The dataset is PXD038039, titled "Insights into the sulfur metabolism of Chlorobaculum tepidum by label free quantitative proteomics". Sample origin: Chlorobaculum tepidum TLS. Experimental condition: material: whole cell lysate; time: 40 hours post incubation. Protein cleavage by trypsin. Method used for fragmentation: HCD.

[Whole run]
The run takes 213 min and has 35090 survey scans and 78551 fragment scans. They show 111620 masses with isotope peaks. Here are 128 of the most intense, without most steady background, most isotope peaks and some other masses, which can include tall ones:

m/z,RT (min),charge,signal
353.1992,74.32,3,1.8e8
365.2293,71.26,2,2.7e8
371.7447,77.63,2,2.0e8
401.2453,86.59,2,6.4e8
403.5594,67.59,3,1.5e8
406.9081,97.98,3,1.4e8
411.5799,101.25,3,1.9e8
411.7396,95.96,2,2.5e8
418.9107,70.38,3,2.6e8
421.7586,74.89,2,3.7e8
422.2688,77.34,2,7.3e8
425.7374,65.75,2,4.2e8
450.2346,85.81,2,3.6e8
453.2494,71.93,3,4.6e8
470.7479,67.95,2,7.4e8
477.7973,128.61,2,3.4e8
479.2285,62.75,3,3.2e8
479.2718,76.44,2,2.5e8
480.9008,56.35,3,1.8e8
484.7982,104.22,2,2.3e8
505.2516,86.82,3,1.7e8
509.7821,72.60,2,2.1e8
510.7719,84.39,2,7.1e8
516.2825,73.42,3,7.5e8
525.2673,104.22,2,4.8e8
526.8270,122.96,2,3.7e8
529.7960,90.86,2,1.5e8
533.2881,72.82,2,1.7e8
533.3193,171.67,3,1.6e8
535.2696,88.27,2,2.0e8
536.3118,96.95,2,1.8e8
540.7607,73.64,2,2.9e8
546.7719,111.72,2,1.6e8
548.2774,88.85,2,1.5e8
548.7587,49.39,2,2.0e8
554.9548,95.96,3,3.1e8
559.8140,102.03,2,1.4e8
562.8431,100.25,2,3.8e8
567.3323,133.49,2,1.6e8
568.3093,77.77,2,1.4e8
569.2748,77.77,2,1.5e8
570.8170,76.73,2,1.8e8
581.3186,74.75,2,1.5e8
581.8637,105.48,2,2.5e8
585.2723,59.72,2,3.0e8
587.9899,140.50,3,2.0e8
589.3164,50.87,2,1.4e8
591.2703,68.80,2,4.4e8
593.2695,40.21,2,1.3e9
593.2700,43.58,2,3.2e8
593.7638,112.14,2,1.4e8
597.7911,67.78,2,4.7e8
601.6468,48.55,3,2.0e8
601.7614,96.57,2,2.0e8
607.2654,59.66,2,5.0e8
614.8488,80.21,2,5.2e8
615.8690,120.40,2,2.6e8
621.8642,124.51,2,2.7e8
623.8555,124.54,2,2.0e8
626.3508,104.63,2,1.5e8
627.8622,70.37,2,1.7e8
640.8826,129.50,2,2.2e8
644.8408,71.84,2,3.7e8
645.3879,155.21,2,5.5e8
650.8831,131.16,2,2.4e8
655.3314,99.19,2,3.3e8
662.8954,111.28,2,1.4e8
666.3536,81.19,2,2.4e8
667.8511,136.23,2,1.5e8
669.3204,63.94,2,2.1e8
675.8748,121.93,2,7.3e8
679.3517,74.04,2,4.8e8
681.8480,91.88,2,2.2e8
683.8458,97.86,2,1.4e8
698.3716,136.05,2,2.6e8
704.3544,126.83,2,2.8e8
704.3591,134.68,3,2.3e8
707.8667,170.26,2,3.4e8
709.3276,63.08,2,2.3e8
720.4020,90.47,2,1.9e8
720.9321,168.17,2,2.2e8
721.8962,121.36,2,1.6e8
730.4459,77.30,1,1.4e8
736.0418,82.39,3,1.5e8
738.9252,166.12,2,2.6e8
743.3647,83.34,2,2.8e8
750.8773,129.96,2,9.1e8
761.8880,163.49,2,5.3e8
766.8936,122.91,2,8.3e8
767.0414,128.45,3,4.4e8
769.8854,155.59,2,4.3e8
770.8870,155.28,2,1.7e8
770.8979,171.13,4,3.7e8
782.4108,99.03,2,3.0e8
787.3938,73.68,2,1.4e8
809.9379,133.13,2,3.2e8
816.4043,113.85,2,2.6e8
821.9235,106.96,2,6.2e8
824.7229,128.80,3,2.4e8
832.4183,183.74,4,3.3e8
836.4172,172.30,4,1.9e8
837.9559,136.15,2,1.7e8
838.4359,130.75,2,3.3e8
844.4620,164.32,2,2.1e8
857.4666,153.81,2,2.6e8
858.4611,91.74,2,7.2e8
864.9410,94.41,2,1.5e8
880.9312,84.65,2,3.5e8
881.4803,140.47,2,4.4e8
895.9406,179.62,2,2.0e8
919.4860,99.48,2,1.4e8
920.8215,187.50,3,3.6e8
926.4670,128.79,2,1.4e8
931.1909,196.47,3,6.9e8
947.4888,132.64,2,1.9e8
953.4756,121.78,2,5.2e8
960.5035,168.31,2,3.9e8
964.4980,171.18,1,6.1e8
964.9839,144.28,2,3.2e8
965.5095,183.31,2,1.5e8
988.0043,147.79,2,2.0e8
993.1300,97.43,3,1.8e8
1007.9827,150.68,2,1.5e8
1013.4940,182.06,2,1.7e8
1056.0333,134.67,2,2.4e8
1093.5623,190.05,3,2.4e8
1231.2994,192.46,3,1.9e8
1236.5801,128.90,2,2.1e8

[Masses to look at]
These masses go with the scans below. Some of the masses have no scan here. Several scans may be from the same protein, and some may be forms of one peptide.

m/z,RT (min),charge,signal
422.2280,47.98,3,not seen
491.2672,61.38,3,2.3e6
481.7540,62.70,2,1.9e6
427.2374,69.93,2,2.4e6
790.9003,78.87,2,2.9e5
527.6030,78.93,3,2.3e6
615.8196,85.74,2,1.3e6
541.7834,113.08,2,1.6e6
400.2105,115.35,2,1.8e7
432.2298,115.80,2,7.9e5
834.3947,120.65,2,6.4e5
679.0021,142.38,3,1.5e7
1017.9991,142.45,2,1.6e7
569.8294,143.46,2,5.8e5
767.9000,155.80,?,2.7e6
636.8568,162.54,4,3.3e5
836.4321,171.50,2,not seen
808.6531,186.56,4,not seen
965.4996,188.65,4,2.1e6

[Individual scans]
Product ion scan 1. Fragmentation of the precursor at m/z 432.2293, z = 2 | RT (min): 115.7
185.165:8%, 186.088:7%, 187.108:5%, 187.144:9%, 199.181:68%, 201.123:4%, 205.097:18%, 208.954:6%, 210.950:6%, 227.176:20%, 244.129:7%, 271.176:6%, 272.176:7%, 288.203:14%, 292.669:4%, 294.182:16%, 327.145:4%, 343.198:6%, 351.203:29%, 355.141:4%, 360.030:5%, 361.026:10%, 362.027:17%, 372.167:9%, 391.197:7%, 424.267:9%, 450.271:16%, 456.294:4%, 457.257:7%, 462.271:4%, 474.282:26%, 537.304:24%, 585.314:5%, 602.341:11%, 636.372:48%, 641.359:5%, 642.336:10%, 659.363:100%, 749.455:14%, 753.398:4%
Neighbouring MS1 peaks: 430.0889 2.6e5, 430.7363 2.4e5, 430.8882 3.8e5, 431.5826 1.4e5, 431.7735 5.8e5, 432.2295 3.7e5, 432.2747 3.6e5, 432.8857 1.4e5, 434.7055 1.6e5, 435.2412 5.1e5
Sequences that fit: {"GFGQWLR": "99%"}
Source protein: Na+/H+ antiporter, putative (CT1144, Q8KDB0)
Fragment matches:
185.165:8% unknown, 186.088:7% unknown, 187.108:5% unknown, 187.144:9% unknown, 199.181:68% unknown, 201.123:4% unknown, 205.097:18% b2, 208.954:6% unknown, 210.950:6% unknown, 227.176:20% unknown, 244.129:7% unknown, 271.176:6% y2-NH3, 272.176:7% unknown, 288.203:14% y2, 292.669:4% unknown, 294.182:16% unknown, 327.145:4% unknown, 343.198:6% unknown, 351.203:29% unknown, 355.141:4% unknown, 360.030:5% unknown, 361.026:10% unknown, 362.027:17% unknown, 372.167:9% b4-H2O, 391.197:7% unknown, 424.267:9% unknown, 450.271:16% unknown, 456.294:4% unknown, 457.257:7% y3-NH3, 462.271:4% unknown, 474.282:26% y3, 537.304:24% unknown, 585.314:5% y4-NH3, 602.341:11% y4, 636.372:48% unknown, 641.359:5% unknown, 642.336:10% y5-NH3, 659.363:100% y5, 749.455:14% unknown, 753.398:4% unknown
Apparently also in the isolation window: LLVSVGFK/2 at m/z 431.77, with 227.18 = b2 | 294.18 = y2 | 351.20 = y3 | 450.27 = y4 | 537.30 = y5 | 636.37 = y6 | 749.46 = y7

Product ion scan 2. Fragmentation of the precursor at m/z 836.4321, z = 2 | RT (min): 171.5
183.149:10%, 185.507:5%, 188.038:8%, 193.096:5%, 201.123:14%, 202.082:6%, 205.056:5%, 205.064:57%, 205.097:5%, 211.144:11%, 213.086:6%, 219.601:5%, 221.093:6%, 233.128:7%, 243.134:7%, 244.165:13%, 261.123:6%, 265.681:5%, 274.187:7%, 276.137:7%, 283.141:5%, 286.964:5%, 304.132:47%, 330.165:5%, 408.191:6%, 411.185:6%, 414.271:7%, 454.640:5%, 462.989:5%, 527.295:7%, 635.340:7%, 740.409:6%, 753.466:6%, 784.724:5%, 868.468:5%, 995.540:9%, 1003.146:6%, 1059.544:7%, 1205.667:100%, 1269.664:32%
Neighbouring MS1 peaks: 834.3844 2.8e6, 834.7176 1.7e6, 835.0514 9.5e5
Sequences that fit: {"GM(ox)VVPITM(ox)LFQFTR": "90%"}
Source protein: Major facilitator family transporter (CT1692.1, Q4W539)
Fragment matches:
183.149:10% unknown, 185.507:5% unknown, 188.038:8% unknown, 193.096:5% unknown, 201.123:14% unknown, 202.082:6% unknown, 205.056:5% unknown, 205.064:57% b2, 205.097:5% unknown, 211.144:11% unknown, 213.086:6% unknown, 219.601:5% unknown, 221.093:6% unknown, 233.128:7% unknown, 243.134:7% unknown, 244.165:13% unknown, 261.123:6% unknown, 265.681:5% unknown, 274.187:7% unknown, 276.137:7% a3, 283.141:5% unknown, 286.964:5% unknown, 304.132:47% b3, 330.165:5% unknown, 408.191:6% unknown, 411.185:6% unknown, 414.271:7% unknown, 454.640:5% unknown, 462.989:5% unknown, 527.295:7% unknown, 635.340:7% y10^2, 740.409:6% unknown, 753.466:6% unknown, 784.724:5% unknown, 868.468:5% unknown, 995.540:9% unknown, 1003.146:6% unknown, 1059.544:7% unknown, 1205.667:100% y10-CH4SO, 1269.664:32% y10

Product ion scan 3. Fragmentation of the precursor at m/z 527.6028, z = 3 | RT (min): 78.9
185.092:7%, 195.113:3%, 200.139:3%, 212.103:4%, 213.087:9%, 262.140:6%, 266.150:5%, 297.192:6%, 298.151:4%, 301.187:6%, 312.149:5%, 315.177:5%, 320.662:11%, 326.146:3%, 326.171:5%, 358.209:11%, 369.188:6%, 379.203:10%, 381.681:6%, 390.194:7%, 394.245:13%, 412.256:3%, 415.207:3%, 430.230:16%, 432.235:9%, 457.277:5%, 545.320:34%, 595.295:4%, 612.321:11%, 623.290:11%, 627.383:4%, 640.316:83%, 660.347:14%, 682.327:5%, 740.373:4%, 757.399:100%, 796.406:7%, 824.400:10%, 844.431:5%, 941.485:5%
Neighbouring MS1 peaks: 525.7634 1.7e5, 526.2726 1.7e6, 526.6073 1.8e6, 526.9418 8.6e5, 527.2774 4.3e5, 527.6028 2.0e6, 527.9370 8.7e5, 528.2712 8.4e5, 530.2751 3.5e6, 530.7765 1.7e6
Sequences that fit: {"ASRPNNPSPDIWAR": "99%"}
Source protein: Lipoprotein, putative (CT1294, Q8KCW3)
Fragment matches:
185.092:7% int. PS, 195.113:3% unknown, 200.139:3% unknown, 212.103:4% int. PN, 213.087:9% int. PD, 262.140:6% unknown, 266.150:5% unknown, 297.192:6% unknown, 298.151:4% b3-NH3, 301.187:6% unknown, 312.149:5% b6-NH3^2, 315.177:5% b3, 320.662:11% b6^2, 326.146:3% int. PNN, 326.171:5% int. PDI, 358.209:11% unknown, 369.188:6% b7^2, 379.203:10% y6^2, 381.681:6% unknown, 390.194:7% unknown, 394.245:13% unknown, 412.256:3% unknown, 415.207:3% y3-NH3, 430.230:16% unknown, 432.235:9% y3, 457.277:5% unknown, 545.320:34% y4, 595.295:4% unknown, 612.321:11% a6, 623.290:11% b6-NH3, 627.383:4% unknown, 640.316:83% b6, 660.347:14% y5, 682.327:5% unknown, 740.373:4% y6-NH3, 757.399:100% y6, 796.406:7% a8, 824.400:10% b8, 844.431:5% y7, 941.485:5% y8
Apparently also in the isolation window: EKPM(ox)YGEVVAVGPGK/3 at m/z 526.27, with 301.19 = y3 | 358.21 = y4 | 457.28 = y5 | 627.38 = y7

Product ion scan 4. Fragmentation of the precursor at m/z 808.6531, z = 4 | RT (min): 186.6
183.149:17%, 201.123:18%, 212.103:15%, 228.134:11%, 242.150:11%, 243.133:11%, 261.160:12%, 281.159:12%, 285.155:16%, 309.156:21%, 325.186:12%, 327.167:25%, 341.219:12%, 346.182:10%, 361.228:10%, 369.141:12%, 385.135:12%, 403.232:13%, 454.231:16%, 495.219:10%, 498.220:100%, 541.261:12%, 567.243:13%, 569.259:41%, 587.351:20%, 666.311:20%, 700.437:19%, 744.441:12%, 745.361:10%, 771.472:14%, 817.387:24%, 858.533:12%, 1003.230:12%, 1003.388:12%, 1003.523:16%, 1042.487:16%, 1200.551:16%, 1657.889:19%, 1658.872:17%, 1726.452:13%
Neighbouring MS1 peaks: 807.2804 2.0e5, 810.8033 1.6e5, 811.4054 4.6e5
Sequences that fit: {"FDRPSVDVPDFEGLHSVADFTEALALLDR": "60%", "none of these": "40%"}
Source protein: Cobalt-precorrin-5B C(1)-methyltransferase (cbiDJ, Q8KFE3), if the peptide is right
Fragment matches:
183.149:17% unknown, 201.123:18% unknown, 212.103:15% unknown, 228.134:11% unknown, 242.150:11% unknown, 243.133:11% unknown, 261.160:12% unknown, 281.159:12% unknown, 285.155:16% unknown, 309.156:21% unknown, 325.186:12% unknown, 327.167:25% unknown, 341.219:12% unknown, 346.182:10% unknown, 361.228:10% unknown, 369.141:12% unknown, 385.135:12% unknown, 403.232:13% y3, 454.231:16% unknown, 495.219:10% unknown, 498.220:100% unknown, 541.261:12% unknown, 567.243:13% unknown, 569.259:41% unknown, 587.351:20% y5, 666.311:20% unknown, 700.437:19% y6, 744.441:12% unknown, 745.361:10% unknown, 771.472:14% y7, 817.387:24% b7, 858.533:12% unknown, 1003.230:12% unknown, 1003.388:12% unknown, 1003.523:16% unknown, 1042.487:16% b19^2, 1200.551:16% unknown, 1657.889:19% unknown, 1658.872:17% unknown, 1726.452:13% unknown

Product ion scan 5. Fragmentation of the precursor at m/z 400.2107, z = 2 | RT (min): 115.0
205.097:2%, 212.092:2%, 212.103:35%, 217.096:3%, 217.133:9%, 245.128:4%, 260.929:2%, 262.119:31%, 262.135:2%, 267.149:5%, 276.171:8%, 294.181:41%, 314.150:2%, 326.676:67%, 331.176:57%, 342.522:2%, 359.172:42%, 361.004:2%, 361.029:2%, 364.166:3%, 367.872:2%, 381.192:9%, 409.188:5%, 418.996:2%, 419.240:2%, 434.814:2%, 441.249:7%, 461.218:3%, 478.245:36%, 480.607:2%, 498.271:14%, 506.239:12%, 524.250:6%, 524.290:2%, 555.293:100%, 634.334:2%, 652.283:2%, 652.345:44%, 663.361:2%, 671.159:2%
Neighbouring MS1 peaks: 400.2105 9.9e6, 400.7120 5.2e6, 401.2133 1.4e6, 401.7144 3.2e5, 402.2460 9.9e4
Sequences that fit: {"FPGGFFK": "99%"}
Source protein: Polyribonucleotide nucleotidyltransferase (pnp, Q8KBY3)
Fragment matches:
205.097:2% int. GF, 212.092:2% unknown, 212.103:35% int. PGG, 217.096:3% unknown, 217.133:9% a2, 245.128:4% b2, 260.929:2% unknown, 262.119:31% int. GGF, 262.135:2% unknown, 267.149:5% unknown, 276.171:8% y2-H2O, 294.181:41% y2, 314.150:2% unknown, 326.676:67% y6^2, 331.176:57% a4, 342.522:2% unknown, 359.172:42% b4, 361.004:2% unknown, 361.029:2% unknown, 364.166:3% unknown, 367.872:2% unknown, 381.192:9% unknown, 409.188:5% int. GGFF, 418.996:2% unknown, 419.240:2% unknown, 434.814:2% unknown, 441.249:7% y3, 461.218:3% unknown, 478.245:36% a5, 480.607:2% unknown, 498.271:14% y4, 506.239:12% b5, 524.250:6% unknown, 524.290:2% unknown, 555.293:100% y5, 634.334:2% unknown, 652.283:2% unknown, 652.345:44% y6, 663.361:2% unknown, 671.159:2% unknown

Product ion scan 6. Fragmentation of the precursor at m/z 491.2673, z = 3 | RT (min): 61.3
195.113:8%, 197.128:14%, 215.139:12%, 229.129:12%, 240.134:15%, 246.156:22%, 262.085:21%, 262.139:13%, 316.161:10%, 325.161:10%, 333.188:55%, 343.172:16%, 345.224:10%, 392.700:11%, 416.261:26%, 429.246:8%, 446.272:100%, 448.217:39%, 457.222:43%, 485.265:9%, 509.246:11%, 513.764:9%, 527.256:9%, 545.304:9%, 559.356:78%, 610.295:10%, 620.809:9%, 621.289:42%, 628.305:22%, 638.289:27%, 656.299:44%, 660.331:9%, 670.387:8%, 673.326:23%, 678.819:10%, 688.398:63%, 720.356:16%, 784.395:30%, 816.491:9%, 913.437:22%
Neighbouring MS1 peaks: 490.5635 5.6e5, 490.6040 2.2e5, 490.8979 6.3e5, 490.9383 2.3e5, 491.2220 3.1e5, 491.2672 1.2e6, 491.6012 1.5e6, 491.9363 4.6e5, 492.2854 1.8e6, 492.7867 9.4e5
Sequences that fit: {"EGRPSEKEILSAR": "99%"}
Source protein: Polyribonucleotide nucleotidyltransferase (pnp, Q8KBY3)
Fragment matches:
195.113:8% unknown, 197.128:14% unknown, 215.139:12% unknown, 229.129:12% y2-NH3, 240.134:15% unknown, 246.156:22% y2, 262.085:21% unknown, 262.139:13% unknown, 316.161:10% y3-NH3, 325.161:10% b3-H2O, 333.188:55% y3, 343.172:16% b3, 345.224:10% unknown, 392.700:11% b7^2, 416.261:26% unknown, 429.246:8% y4-NH3, 446.272:100% y4, 448.217:39% b8-H2O^2, 457.222:43% b8^2, 485.265:9% precursor-H2O^3, 509.246:11% b5-H2O, 513.764:9% b9^2, 527.256:9% b5, 545.304:9% unknown, 559.356:78% y5, 610.295:10% unknown, 620.809:9% unknown, 621.289:42% unknown, 628.305:22% a6, 638.289:27% b6-H2O, 656.299:44% b6, 660.331:9% unknown, 670.387:8% y6-H2O, 673.326:23% unknown, 678.819:10% unknown, 688.398:63% y6, 720.356:16% unknown, 784.395:30% b7, 816.491:9% y7, 913.437:22% b8

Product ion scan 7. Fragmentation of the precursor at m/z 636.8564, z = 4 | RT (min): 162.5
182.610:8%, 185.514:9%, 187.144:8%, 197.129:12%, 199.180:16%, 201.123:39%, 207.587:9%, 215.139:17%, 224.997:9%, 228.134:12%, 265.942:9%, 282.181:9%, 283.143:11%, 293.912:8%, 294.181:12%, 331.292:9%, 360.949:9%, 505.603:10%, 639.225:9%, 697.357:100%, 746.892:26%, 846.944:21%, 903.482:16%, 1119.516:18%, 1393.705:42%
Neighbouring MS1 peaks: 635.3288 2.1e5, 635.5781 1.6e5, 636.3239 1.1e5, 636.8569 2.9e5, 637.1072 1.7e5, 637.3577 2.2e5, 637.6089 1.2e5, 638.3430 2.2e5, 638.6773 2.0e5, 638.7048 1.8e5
Sequences that fit: {"SLNPLTILTVVPNDHEAELNVKK": "60%", "none of these": "40%"}
Source protein: Na+/H+ antiporter, putative (CT1144, Q8KDB0), if the peptide is right
Fragment matches:
182.610:8% unknown, 185.514:9% unknown, 187.144:8% int. LT-CO, 197.129:12% int. VP, 199.180:16% unknown, 201.123:39% b2, 207.587:9% unknown, 215.139:17% int. LT, 224.997:9% unknown, 228.134:12% int. LN, 265.942:9% unknown, 282.181:9% unknown, 283.143:11% unknown, 293.912:8% unknown, 294.181:12% unknown, 331.292:9% unknown, 360.949:9% unknown, 505.603:10% unknown, 639.225:9% unknown, 697.357:100% y12^2, 746.892:26% y13^2, 846.944:21% y15^2, 903.482:16% y16^2, 1119.516:18% unknown, 1393.705:42% y12

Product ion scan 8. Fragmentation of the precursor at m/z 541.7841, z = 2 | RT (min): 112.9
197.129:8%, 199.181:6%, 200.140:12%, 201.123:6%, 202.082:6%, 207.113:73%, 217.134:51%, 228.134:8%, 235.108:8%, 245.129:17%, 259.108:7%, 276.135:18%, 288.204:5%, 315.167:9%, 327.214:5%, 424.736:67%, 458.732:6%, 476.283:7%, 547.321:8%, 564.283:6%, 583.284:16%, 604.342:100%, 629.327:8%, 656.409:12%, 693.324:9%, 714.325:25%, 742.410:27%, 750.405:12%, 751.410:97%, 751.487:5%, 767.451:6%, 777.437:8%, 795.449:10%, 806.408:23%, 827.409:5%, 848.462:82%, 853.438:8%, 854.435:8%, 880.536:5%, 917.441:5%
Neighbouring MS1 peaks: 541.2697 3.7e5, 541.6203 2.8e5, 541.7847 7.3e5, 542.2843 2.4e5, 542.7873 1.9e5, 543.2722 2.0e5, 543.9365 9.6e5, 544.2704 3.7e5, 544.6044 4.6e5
Sequences that fit: {"SFPFGASTIR": "99%"}
Source protein: Na+/H+ antiporter, putative (CT1144, Q8KDB0)
Fragment matches:
197.129:8% unknown, 199.181:6% unknown, 200.140:12% unknown, 201.123:6% unknown, 202.082:6% unknown, 207.113:73% a2, 217.134:51% int. FP-CO, 228.134:8% unknown, 235.108:8% b2, 245.129:17% int. FP, 259.108:7% unknown, 276.135:18% int. FGA, 288.204:5% y2, 315.167:9% unknown, 327.214:5% unknown, 424.736:67% y8^2, 458.732:6% unknown, 476.283:7% y4, 547.321:8% y5, 564.283:6% unknown, 583.284:16% unknown, 604.342:100% y6, 629.327:8% unknown, 656.409:12% unknown, 693.324:9% unknown, 714.325:25% unknown, 742.410:27% unknown, 750.405:12% unknown, 751.410:97% y7, 751.487:5% unknown, 767.451:6% unknown, 777.437:8% unknown, 795.449:10% unknown, 806.408:23% unknown, 827.409:5% unknown, 848.462:82% y8, 853.438:8% unknown, 854.435:8% unknown, 880.536:5% unknown, 917.441:5% unknown

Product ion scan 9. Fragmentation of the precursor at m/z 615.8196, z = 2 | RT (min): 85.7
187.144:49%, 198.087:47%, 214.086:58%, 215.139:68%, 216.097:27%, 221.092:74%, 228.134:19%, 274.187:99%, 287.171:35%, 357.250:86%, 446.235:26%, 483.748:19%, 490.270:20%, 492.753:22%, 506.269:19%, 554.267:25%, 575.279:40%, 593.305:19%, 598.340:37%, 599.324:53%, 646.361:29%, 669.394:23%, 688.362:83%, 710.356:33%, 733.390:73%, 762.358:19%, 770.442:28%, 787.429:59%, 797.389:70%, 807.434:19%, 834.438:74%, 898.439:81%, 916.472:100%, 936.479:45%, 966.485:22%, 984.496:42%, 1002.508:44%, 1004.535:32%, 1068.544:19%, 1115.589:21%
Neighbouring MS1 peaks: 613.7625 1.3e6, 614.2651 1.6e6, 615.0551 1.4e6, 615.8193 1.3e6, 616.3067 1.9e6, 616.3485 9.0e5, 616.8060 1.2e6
Sequences that fit: {"ASGVEVIEGDVR": "99%"}
Source protein: NAD(P)-dependent cholesterol dehydrogenase, putative (CT0576, Q8KEV6)
Fragment matches:
187.144:49% unknown, 198.087:47% b3-H2O, 214.086:58% unknown, 215.139:68% unknown, 216.097:27% b3, 221.092:74% unknown, 228.134:19% unknown, 274.187:99% y2, 287.171:35% unknown, 357.250:86% unknown, 446.235:26% y4, 483.748:19% unknown, 490.270:20% unknown, 492.753:22% unknown, 506.269:19% unknown, 554.267:25% unknown, 575.279:40% y5, 593.305:19% unknown, 598.340:37% unknown, 599.324:53% unknown, 646.361:29% unknown, 669.394:23% unknown, 688.362:83% y6, 710.356:33% unknown, 733.390:73% unknown, 762.358:19% unknown, 770.442:28% unknown, 787.429:59% y7, 797.389:70% unknown, 807.434:19% unknown, 834.438:74% unknown, 898.439:81% unknown, 916.472:100% y8, 936.479:45% unknown, 966.485:22% unknown, 984.496:42% unknown, 1002.508:44% unknown, 1004.535:32% unknown, 1068.544:19% unknown, 1115.589:21% unknown
Apparently also in the isolation window: YGLTSGVM(ox)M(ox)IK/2 at m/z 616.31, with 221.09 = b2 | 554.27 = y4 | 710.36 = y6 | 797.39 = y7 | 898.44 = y8 | 1068.54 = y10

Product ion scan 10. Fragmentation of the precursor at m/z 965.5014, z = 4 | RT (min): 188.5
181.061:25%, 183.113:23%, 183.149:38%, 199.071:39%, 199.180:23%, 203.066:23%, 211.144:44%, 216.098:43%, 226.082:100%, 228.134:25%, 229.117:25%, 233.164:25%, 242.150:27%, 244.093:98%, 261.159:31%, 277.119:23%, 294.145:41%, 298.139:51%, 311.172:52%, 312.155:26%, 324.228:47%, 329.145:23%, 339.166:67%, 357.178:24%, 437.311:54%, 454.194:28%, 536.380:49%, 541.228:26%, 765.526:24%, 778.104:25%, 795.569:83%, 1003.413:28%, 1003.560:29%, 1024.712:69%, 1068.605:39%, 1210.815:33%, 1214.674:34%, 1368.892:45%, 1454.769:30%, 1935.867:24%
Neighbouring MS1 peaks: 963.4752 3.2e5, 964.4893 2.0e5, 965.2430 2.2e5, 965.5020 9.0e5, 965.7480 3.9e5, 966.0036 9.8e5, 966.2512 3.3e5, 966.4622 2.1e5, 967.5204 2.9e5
Sequences that fit: {"ENIDSIQSELDFEKWYDEFTSASVTKPILLVLK as its M+1 isotope": "60%", "none of these": "40%"}
Source protein: Lipoprotein, putative (CT1294, Q8KCW3), if the peptide is right
Fragment matches:
181.061:25% unknown, 183.113:23% unknown, 183.149:38% int. PI-CO, 199.071:39% unknown, 199.180:23% unknown, 203.066:23% int. DS, 211.144:44% int. PI, 216.098:43% a2, 226.082:100% b2-H2O, 228.134:25% int. NI, 229.117:25% int. ID, 233.164:25% unknown, 242.150:27% int. IQ, 244.093:98% b2, 261.159:31% unknown, 277.119:23% int. FE, 294.145:41% unknown, 298.139:51% unknown, 311.172:52% unknown, 312.155:26% unknown, 324.228:47% int. PIL, 329.145:23% unknown, 339.166:67% b3-H2O, 357.178:24% b3, 437.311:54% int. PILL, 454.194:28% b4-H2O, 536.380:49% int. PILLV, 541.228:26% b5-H2O, 765.526:24% unknown, 778.104:25% unknown, 795.569:83% y7, 1003.413:28% unknown, 1003.560:29% y18-H2O^2, 1024.712:69% y9, 1068.605:39% unknown, 1210.815:33% y11, 1214.674:34% unknown, 1368.892:45% y13, 1454.769:30% unknown, 1935.867:24% unknown

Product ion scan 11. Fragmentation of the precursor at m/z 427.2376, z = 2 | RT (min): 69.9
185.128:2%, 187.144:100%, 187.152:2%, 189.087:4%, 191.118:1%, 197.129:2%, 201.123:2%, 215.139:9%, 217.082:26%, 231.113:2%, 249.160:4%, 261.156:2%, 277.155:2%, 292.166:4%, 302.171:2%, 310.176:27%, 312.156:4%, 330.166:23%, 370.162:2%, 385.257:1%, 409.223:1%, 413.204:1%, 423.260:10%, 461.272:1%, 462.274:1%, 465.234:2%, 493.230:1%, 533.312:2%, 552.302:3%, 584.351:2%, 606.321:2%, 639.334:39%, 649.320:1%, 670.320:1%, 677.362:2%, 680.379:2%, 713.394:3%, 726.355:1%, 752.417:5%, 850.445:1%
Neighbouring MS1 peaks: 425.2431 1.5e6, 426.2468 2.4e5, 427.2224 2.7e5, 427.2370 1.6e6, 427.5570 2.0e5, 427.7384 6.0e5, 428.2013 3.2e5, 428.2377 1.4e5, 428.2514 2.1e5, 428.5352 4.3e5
Sequences that fit: {"TLSELYK": "99%"}
Source protein: Lipoprotein, putative (CT1294, Q8KCW3)
Fragment matches:
185.128:2% unknown, 187.144:100% a2, 187.152:2% unknown, 189.087:4% int. SE-CO, 191.118:1% unknown, 197.129:2% b2-H2O, 201.123:2% int. LS, 215.139:9% b2, 217.082:26% int. SE, 231.113:2% unknown, 249.160:4% int. LY-CO, 261.156:2% unknown, 277.155:2% int. LY, 292.166:4% y2-H2O, 302.171:2% b3, 310.176:27% y2, 312.156:4% int. LSE-H2O, 330.166:23% int. LSE, 370.162:2% unknown, 385.257:1% unknown, 409.223:1% unknown, 413.204:1% b4-H2O, 423.260:10% y3, 461.272:1% unknown, 462.274:1% unknown, 465.234:2% unknown, 493.230:1% int. SELY, 533.312:2% unknown, 552.302:3% y4, 584.351:2% unknown, 606.321:2% unknown, 639.334:39% y5, 649.320:1% unknown, 670.320:1% unknown, 677.362:2% unknown, 680.379:2% unknown, 713.394:3% unknown, 726.355:1% unknown, 752.417:5% y6, 850.445:1% unknown

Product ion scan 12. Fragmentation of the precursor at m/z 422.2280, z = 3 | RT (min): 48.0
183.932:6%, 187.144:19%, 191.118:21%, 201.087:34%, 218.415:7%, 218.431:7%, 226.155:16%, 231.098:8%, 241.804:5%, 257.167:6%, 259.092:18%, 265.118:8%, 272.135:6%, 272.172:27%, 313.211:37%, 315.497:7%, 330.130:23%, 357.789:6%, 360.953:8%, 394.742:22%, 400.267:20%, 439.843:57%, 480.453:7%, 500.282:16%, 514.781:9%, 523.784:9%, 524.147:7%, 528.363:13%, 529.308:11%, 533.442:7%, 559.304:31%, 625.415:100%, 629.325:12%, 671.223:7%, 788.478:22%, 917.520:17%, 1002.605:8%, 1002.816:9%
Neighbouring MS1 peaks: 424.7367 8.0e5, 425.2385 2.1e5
Sequences that fit: {"FAEEYPKKPR": "99%"}
Source protein: Lipoprotein, putative (CT1294, Q8KCW3)
Fragment matches:
183.932:6% unknown, 187.144:19% unknown, 191.118:21% a2, 201.087:34% int. AE, 218.415:7% unknown, 218.431:7% unknown, 226.155:16% int. PK, 231.098:8% int. EE-CO, 241.804:5% unknown, 257.167:6% unknown, 259.092:18% int. EE, 265.118:8% unknown, 272.135:6% unknown, 272.172:27% y2, 313.211:37% y5^2, 315.497:7% unknown, 330.130:23% int. AEE, 357.789:6% unknown, 360.953:8% unknown, 394.742:22% y6^2, 400.267:20% y3, 439.843:57% unknown, 480.453:7% unknown, 500.282:16% unknown, 514.781:9% y8-H2O^2, 523.784:9% y8^2, 524.147:7% unknown, 528.363:13% y4, 529.308:11% unknown, 533.442:7% unknown, 559.304:31% y9^2, 625.415:100% y5, 629.325:12% unknown, 671.223:7% unknown, 788.478:22% y6, 917.520:17% y7, 1002.605:8% unknown, 1002.816:9% unknown

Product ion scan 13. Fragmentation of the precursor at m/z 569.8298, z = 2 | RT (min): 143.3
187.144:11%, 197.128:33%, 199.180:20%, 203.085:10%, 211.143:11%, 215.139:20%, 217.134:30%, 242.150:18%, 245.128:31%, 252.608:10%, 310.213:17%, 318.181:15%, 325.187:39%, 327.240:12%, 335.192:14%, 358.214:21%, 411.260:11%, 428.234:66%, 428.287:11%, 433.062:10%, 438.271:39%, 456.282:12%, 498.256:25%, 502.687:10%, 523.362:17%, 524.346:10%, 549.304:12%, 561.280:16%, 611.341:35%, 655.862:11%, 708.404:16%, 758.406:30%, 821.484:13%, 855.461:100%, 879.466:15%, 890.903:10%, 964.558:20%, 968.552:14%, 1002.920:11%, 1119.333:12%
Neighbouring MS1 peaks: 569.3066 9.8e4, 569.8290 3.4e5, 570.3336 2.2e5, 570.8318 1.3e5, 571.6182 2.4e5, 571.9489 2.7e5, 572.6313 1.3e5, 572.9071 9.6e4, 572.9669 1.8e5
Sequences that fit: {"LGLPFIYSTK": "99%"}
Source protein: Cobalt-precorrin-5B C(1)-methyltransferase (cbiDJ, Q8KFE3)
Fragment matches:
187.144:11% unknown, 197.128:33% unknown, 199.180:20% unknown, 203.085:10% unknown, 211.143:11% unknown, 215.139:20% unknown, 217.134:30% unknown, 242.150:18% unknown, 245.128:31% unknown, 252.608:10% unknown, 310.213:17% unknown, 318.181:15% unknown, 325.187:39% unknown, 327.240:12% unknown, 335.192:14% y3, 358.214:21% int. LPF, 411.260:11% unknown, 428.234:66% y7^2, 428.287:11% unknown, 433.062:10% unknown, 438.271:39% unknown, 456.282:12% unknown, 498.256:25% y4, 502.687:10% unknown, 523.362:17% unknown, 524.346:10% unknown, 549.304:12% unknown, 561.280:16% unknown, 611.341:35% y5, 655.862:11% unknown, 708.404:16% unknown, 758.406:30% y6, 821.484:13% unknown, 855.461:100% y7, 879.466:15% unknown, 890.903:10% unknown, 964.558:20% unknown, 968.552:14% y8, 1002.920:11% unknown, 1119.333:12% unknown

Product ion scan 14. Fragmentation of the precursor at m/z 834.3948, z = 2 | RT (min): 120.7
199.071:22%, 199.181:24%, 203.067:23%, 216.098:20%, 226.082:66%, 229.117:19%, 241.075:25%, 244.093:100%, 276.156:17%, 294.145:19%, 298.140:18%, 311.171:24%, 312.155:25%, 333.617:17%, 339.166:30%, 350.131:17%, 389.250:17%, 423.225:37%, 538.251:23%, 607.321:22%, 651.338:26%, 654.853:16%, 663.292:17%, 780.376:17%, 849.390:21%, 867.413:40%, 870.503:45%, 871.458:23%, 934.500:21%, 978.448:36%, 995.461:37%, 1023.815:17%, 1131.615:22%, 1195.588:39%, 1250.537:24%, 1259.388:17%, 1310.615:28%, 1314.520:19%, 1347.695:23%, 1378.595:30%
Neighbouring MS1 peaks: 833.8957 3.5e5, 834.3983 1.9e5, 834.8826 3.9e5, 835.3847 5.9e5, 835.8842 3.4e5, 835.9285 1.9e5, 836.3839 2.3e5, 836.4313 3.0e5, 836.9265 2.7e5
Sequences that fit: {"ENIDSIQSELDFEK as its M+1 isotope": "99%"}
Source protein: Lipoprotein, putative (CT1294, Q8KCW3)
Fragment matches:
199.071:22% unknown, 199.181:24% unknown, 203.067:23% int. DS, 216.098:20% a2, 226.082:66% b2-H2O, 229.117:19% int. ID, 241.075:25% unknown, 244.093:100% b2, 276.156:17% y2, 294.145:19% unknown, 298.140:18% unknown, 311.171:24% unknown, 312.155:25% unknown, 333.617:17% unknown, 339.166:30% b3-H2O, 350.131:17% unknown, 389.250:17% unknown, 423.225:37% y3, 538.251:23% y4, 607.321:22% unknown, 651.338:26% y5, 654.853:16% unknown, 663.292:17% unknown, 780.376:17% y6, 849.390:21% y7-H2O, 867.413:40% y7, 870.503:45% unknown, 871.458:23% unknown, 934.500:21% unknown, 978.448:36% y8-NH3, 995.461:37% y8, 1023.815:17% unknown, 1131.615:22% unknown, 1195.588:39% y10, 1250.537:24% unknown, 1259.388:17% unknown, 1310.615:28% y11, 1314.520:19% unknown, 1347.695:23% unknown, 1378.595:30% unknown

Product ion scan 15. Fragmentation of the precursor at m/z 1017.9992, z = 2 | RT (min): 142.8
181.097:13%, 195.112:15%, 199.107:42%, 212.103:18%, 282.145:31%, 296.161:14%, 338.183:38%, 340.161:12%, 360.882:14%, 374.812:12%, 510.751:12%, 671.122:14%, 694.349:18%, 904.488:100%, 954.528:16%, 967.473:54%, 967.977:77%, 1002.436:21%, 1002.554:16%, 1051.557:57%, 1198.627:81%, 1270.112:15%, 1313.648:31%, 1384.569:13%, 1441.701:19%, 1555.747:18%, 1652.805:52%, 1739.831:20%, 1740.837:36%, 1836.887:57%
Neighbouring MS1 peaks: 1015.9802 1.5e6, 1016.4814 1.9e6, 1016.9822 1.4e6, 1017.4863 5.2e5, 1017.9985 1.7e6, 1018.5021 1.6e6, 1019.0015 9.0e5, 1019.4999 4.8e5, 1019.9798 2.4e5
Sequences that fit: {"TPPSPNQDFFPLQVEYR": "99%"}
Source protein: Polyribonucleotide nucleotidyltransferase (pnp, Q8KBY3)
Fragment matches:
181.097:13% b2-H2O, 195.112:15% int. PP, 199.107:42% b2, 212.103:18% int. PN, 282.145:31% int. PPS, 296.161:14% b3, 338.183:38% y2, 340.161:12% int. PNQ, 360.882:14% unknown, 374.812:12% unknown, 510.751:12% unknown, 671.122:14% unknown, 694.349:18% y5, 904.488:100% y7, 954.528:16% unknown, 967.473:54% y16^2, 967.977:77% y16^2 M+1, 1002.436:21% unknown, 1002.554:16% unknown, 1051.557:57% y8, 1198.627:81% y9, 1270.112:15% unknown, 1313.648:31% y10, 1384.569:13% unknown, 1441.701:19% y11, 1555.747:18% y12, 1652.805:52% y13, 1739.831:20% y14, 1740.837:36% y14 M+1, 1836.887:57% y15

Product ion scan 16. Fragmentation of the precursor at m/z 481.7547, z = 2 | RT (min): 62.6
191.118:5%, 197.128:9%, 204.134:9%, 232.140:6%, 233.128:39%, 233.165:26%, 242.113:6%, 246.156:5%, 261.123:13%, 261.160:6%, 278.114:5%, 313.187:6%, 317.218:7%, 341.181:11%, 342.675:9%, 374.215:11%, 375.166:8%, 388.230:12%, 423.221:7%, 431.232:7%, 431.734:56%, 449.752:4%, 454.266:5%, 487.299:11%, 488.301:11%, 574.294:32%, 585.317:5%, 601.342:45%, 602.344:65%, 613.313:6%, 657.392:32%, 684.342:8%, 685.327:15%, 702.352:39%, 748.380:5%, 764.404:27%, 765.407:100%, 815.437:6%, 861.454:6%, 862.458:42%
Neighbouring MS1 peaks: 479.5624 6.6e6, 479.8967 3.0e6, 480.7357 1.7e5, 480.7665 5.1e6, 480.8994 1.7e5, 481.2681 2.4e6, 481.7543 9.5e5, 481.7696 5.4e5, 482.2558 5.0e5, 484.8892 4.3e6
Sequences that fit: {"FLQGEGVGR": "90%"}
Source protein: Cobalt-precorrin-5B C(1)-methyltransferase (cbiDJ, Q8KFE3)
Fragment matches:
191.118:5% unknown, 197.128:9% unknown, 204.134:9% unknown, 232.140:6% y2, 233.128:39% unknown, 233.165:26% a2, 242.113:6% unknown, 246.156:5% unknown, 261.123:13% unknown, 261.160:6% b2, 278.114:5% unknown, 313.187:6% unknown, 317.218:7% unknown, 341.181:11% unknown, 342.675:9% y7-H2O^2, 374.215:11% unknown, 375.166:8% unknown, 388.230:12% y4, 423.221:7% unknown, 431.232:7% unknown, 431.734:56% unknown, 449.752:4% unknown, 454.266:5% unknown, 487.299:11% unknown, 488.301:11% unknown, 574.294:32% y6, 585.317:5% unknown, 601.342:45% unknown, 602.344:65% unknown, 613.313:6% unknown, 657.392:32% unknown, 684.342:8% y7-H2O, 685.327:15% y7-NH3, 702.352:39% y7, 748.380:5% unknown, 764.404:27% unknown, 765.407:100% unknown, 815.437:6% y8, 861.454:6% unknown, 862.458:42% unknown
Apparently also in the isolation window: VPYNLQAR/2 at m/z 480.77, with 197.13 = b2 | 246.16 = y2 | 374.22 = y3 | 487.30 = y4 | 601.34 = y5 | 764.40 = y6 | 861.45 = y7

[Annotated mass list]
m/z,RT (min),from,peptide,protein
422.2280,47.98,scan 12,FAEEYPKKPR,"Lipoprotein, putative (Q8KCW3)"
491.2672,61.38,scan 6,EGRPSEKEILSAR,pnp
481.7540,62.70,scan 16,FLQGEGVGR,cbiDJ
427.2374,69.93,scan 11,TLSELYK,"Lipoprotein, putative (Q8KCW3)"
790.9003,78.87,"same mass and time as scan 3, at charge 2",ASRPNNPSPDIWAR,"Lipoprotein, putative (Q8KCW3)"
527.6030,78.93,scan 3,ASRPNNPSPDIWAR,"Lipoprotein, putative (Q8KCW3)"
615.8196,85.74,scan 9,ASGVEVIEGDVR,"NAD(P)-dependent cholesterol dehydrogenase, putative (Q8KEV6)"
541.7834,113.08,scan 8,SFPFGASTIR,"Na+/H+ antiporter, putative (Q8KDB0)"
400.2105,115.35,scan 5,FPGGFFK,pnp
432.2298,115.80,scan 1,GFGQWLR,"Na+/H+ antiporter, putative (Q8KDB0)"
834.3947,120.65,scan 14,ENIDSIQSELDFEK as its M+1 isotope,"Lipoprotein, putative (Q8KCW3)"
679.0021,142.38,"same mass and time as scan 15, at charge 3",TPPSPNQDFFPLQVEYR,pnp
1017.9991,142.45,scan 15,TPPSPNQDFFPLQVEYR,pnp
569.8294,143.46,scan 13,LGLPFIYSTK,cbiDJ
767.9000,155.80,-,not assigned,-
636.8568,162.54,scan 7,SLNPLTILTVVPNDHEAELNVKK (uncertain),"Na+/H+ antiporter, putative (Q8KDB0), if the peptide is right"
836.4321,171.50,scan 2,GM(ox)VVPITM(ox)LFQFTR,Major facilitator family transporter (Q4W539)
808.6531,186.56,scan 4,FDRPSVDVPDFEGLHSVADFTEALALLDR (uncertain),"cbiDJ, if the peptide is right"
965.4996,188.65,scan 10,ENIDSIQSELDFEKWYDEFTSASVTKPILLVLK as its M+1 isotope (uncertain),"Lipoprotein, putative (Q8KCW3), if the peptide is right"

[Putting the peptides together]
- Scans 1 and 8: 2 peptides of Na+/H+ antiporter, putative (CT1144, Q8KDB0). These scans cover residues 608-614 and 736-745 of its 784 residues. Scan 7 may belong here too.
- Scans 3, 11, 12 and 14: 4 peptides of Lipoprotein, putative (CT1294, Q8KCW3). These scans cover residues 40-53, 130-143, 181-190 and 315-321 of its 368 residues. Scan 10 may belong here too.
- Scans 5, 6 and 15: 3 peptides of Polyribonucleotide nucleotidyltransferase (pnp, Q8KBY3). These scans cover residues 48-64, 73-79 and 81-93 of its 733 residues.
- Scans 13 and 16: 2 peptides of Cobalt-precorrin-5B C(1)-methyltransferase (cbiDJ, Q8KFE3). These scans cover residues 21-30 and 347-355 of its 610 residues. Scan 4 may belong here too.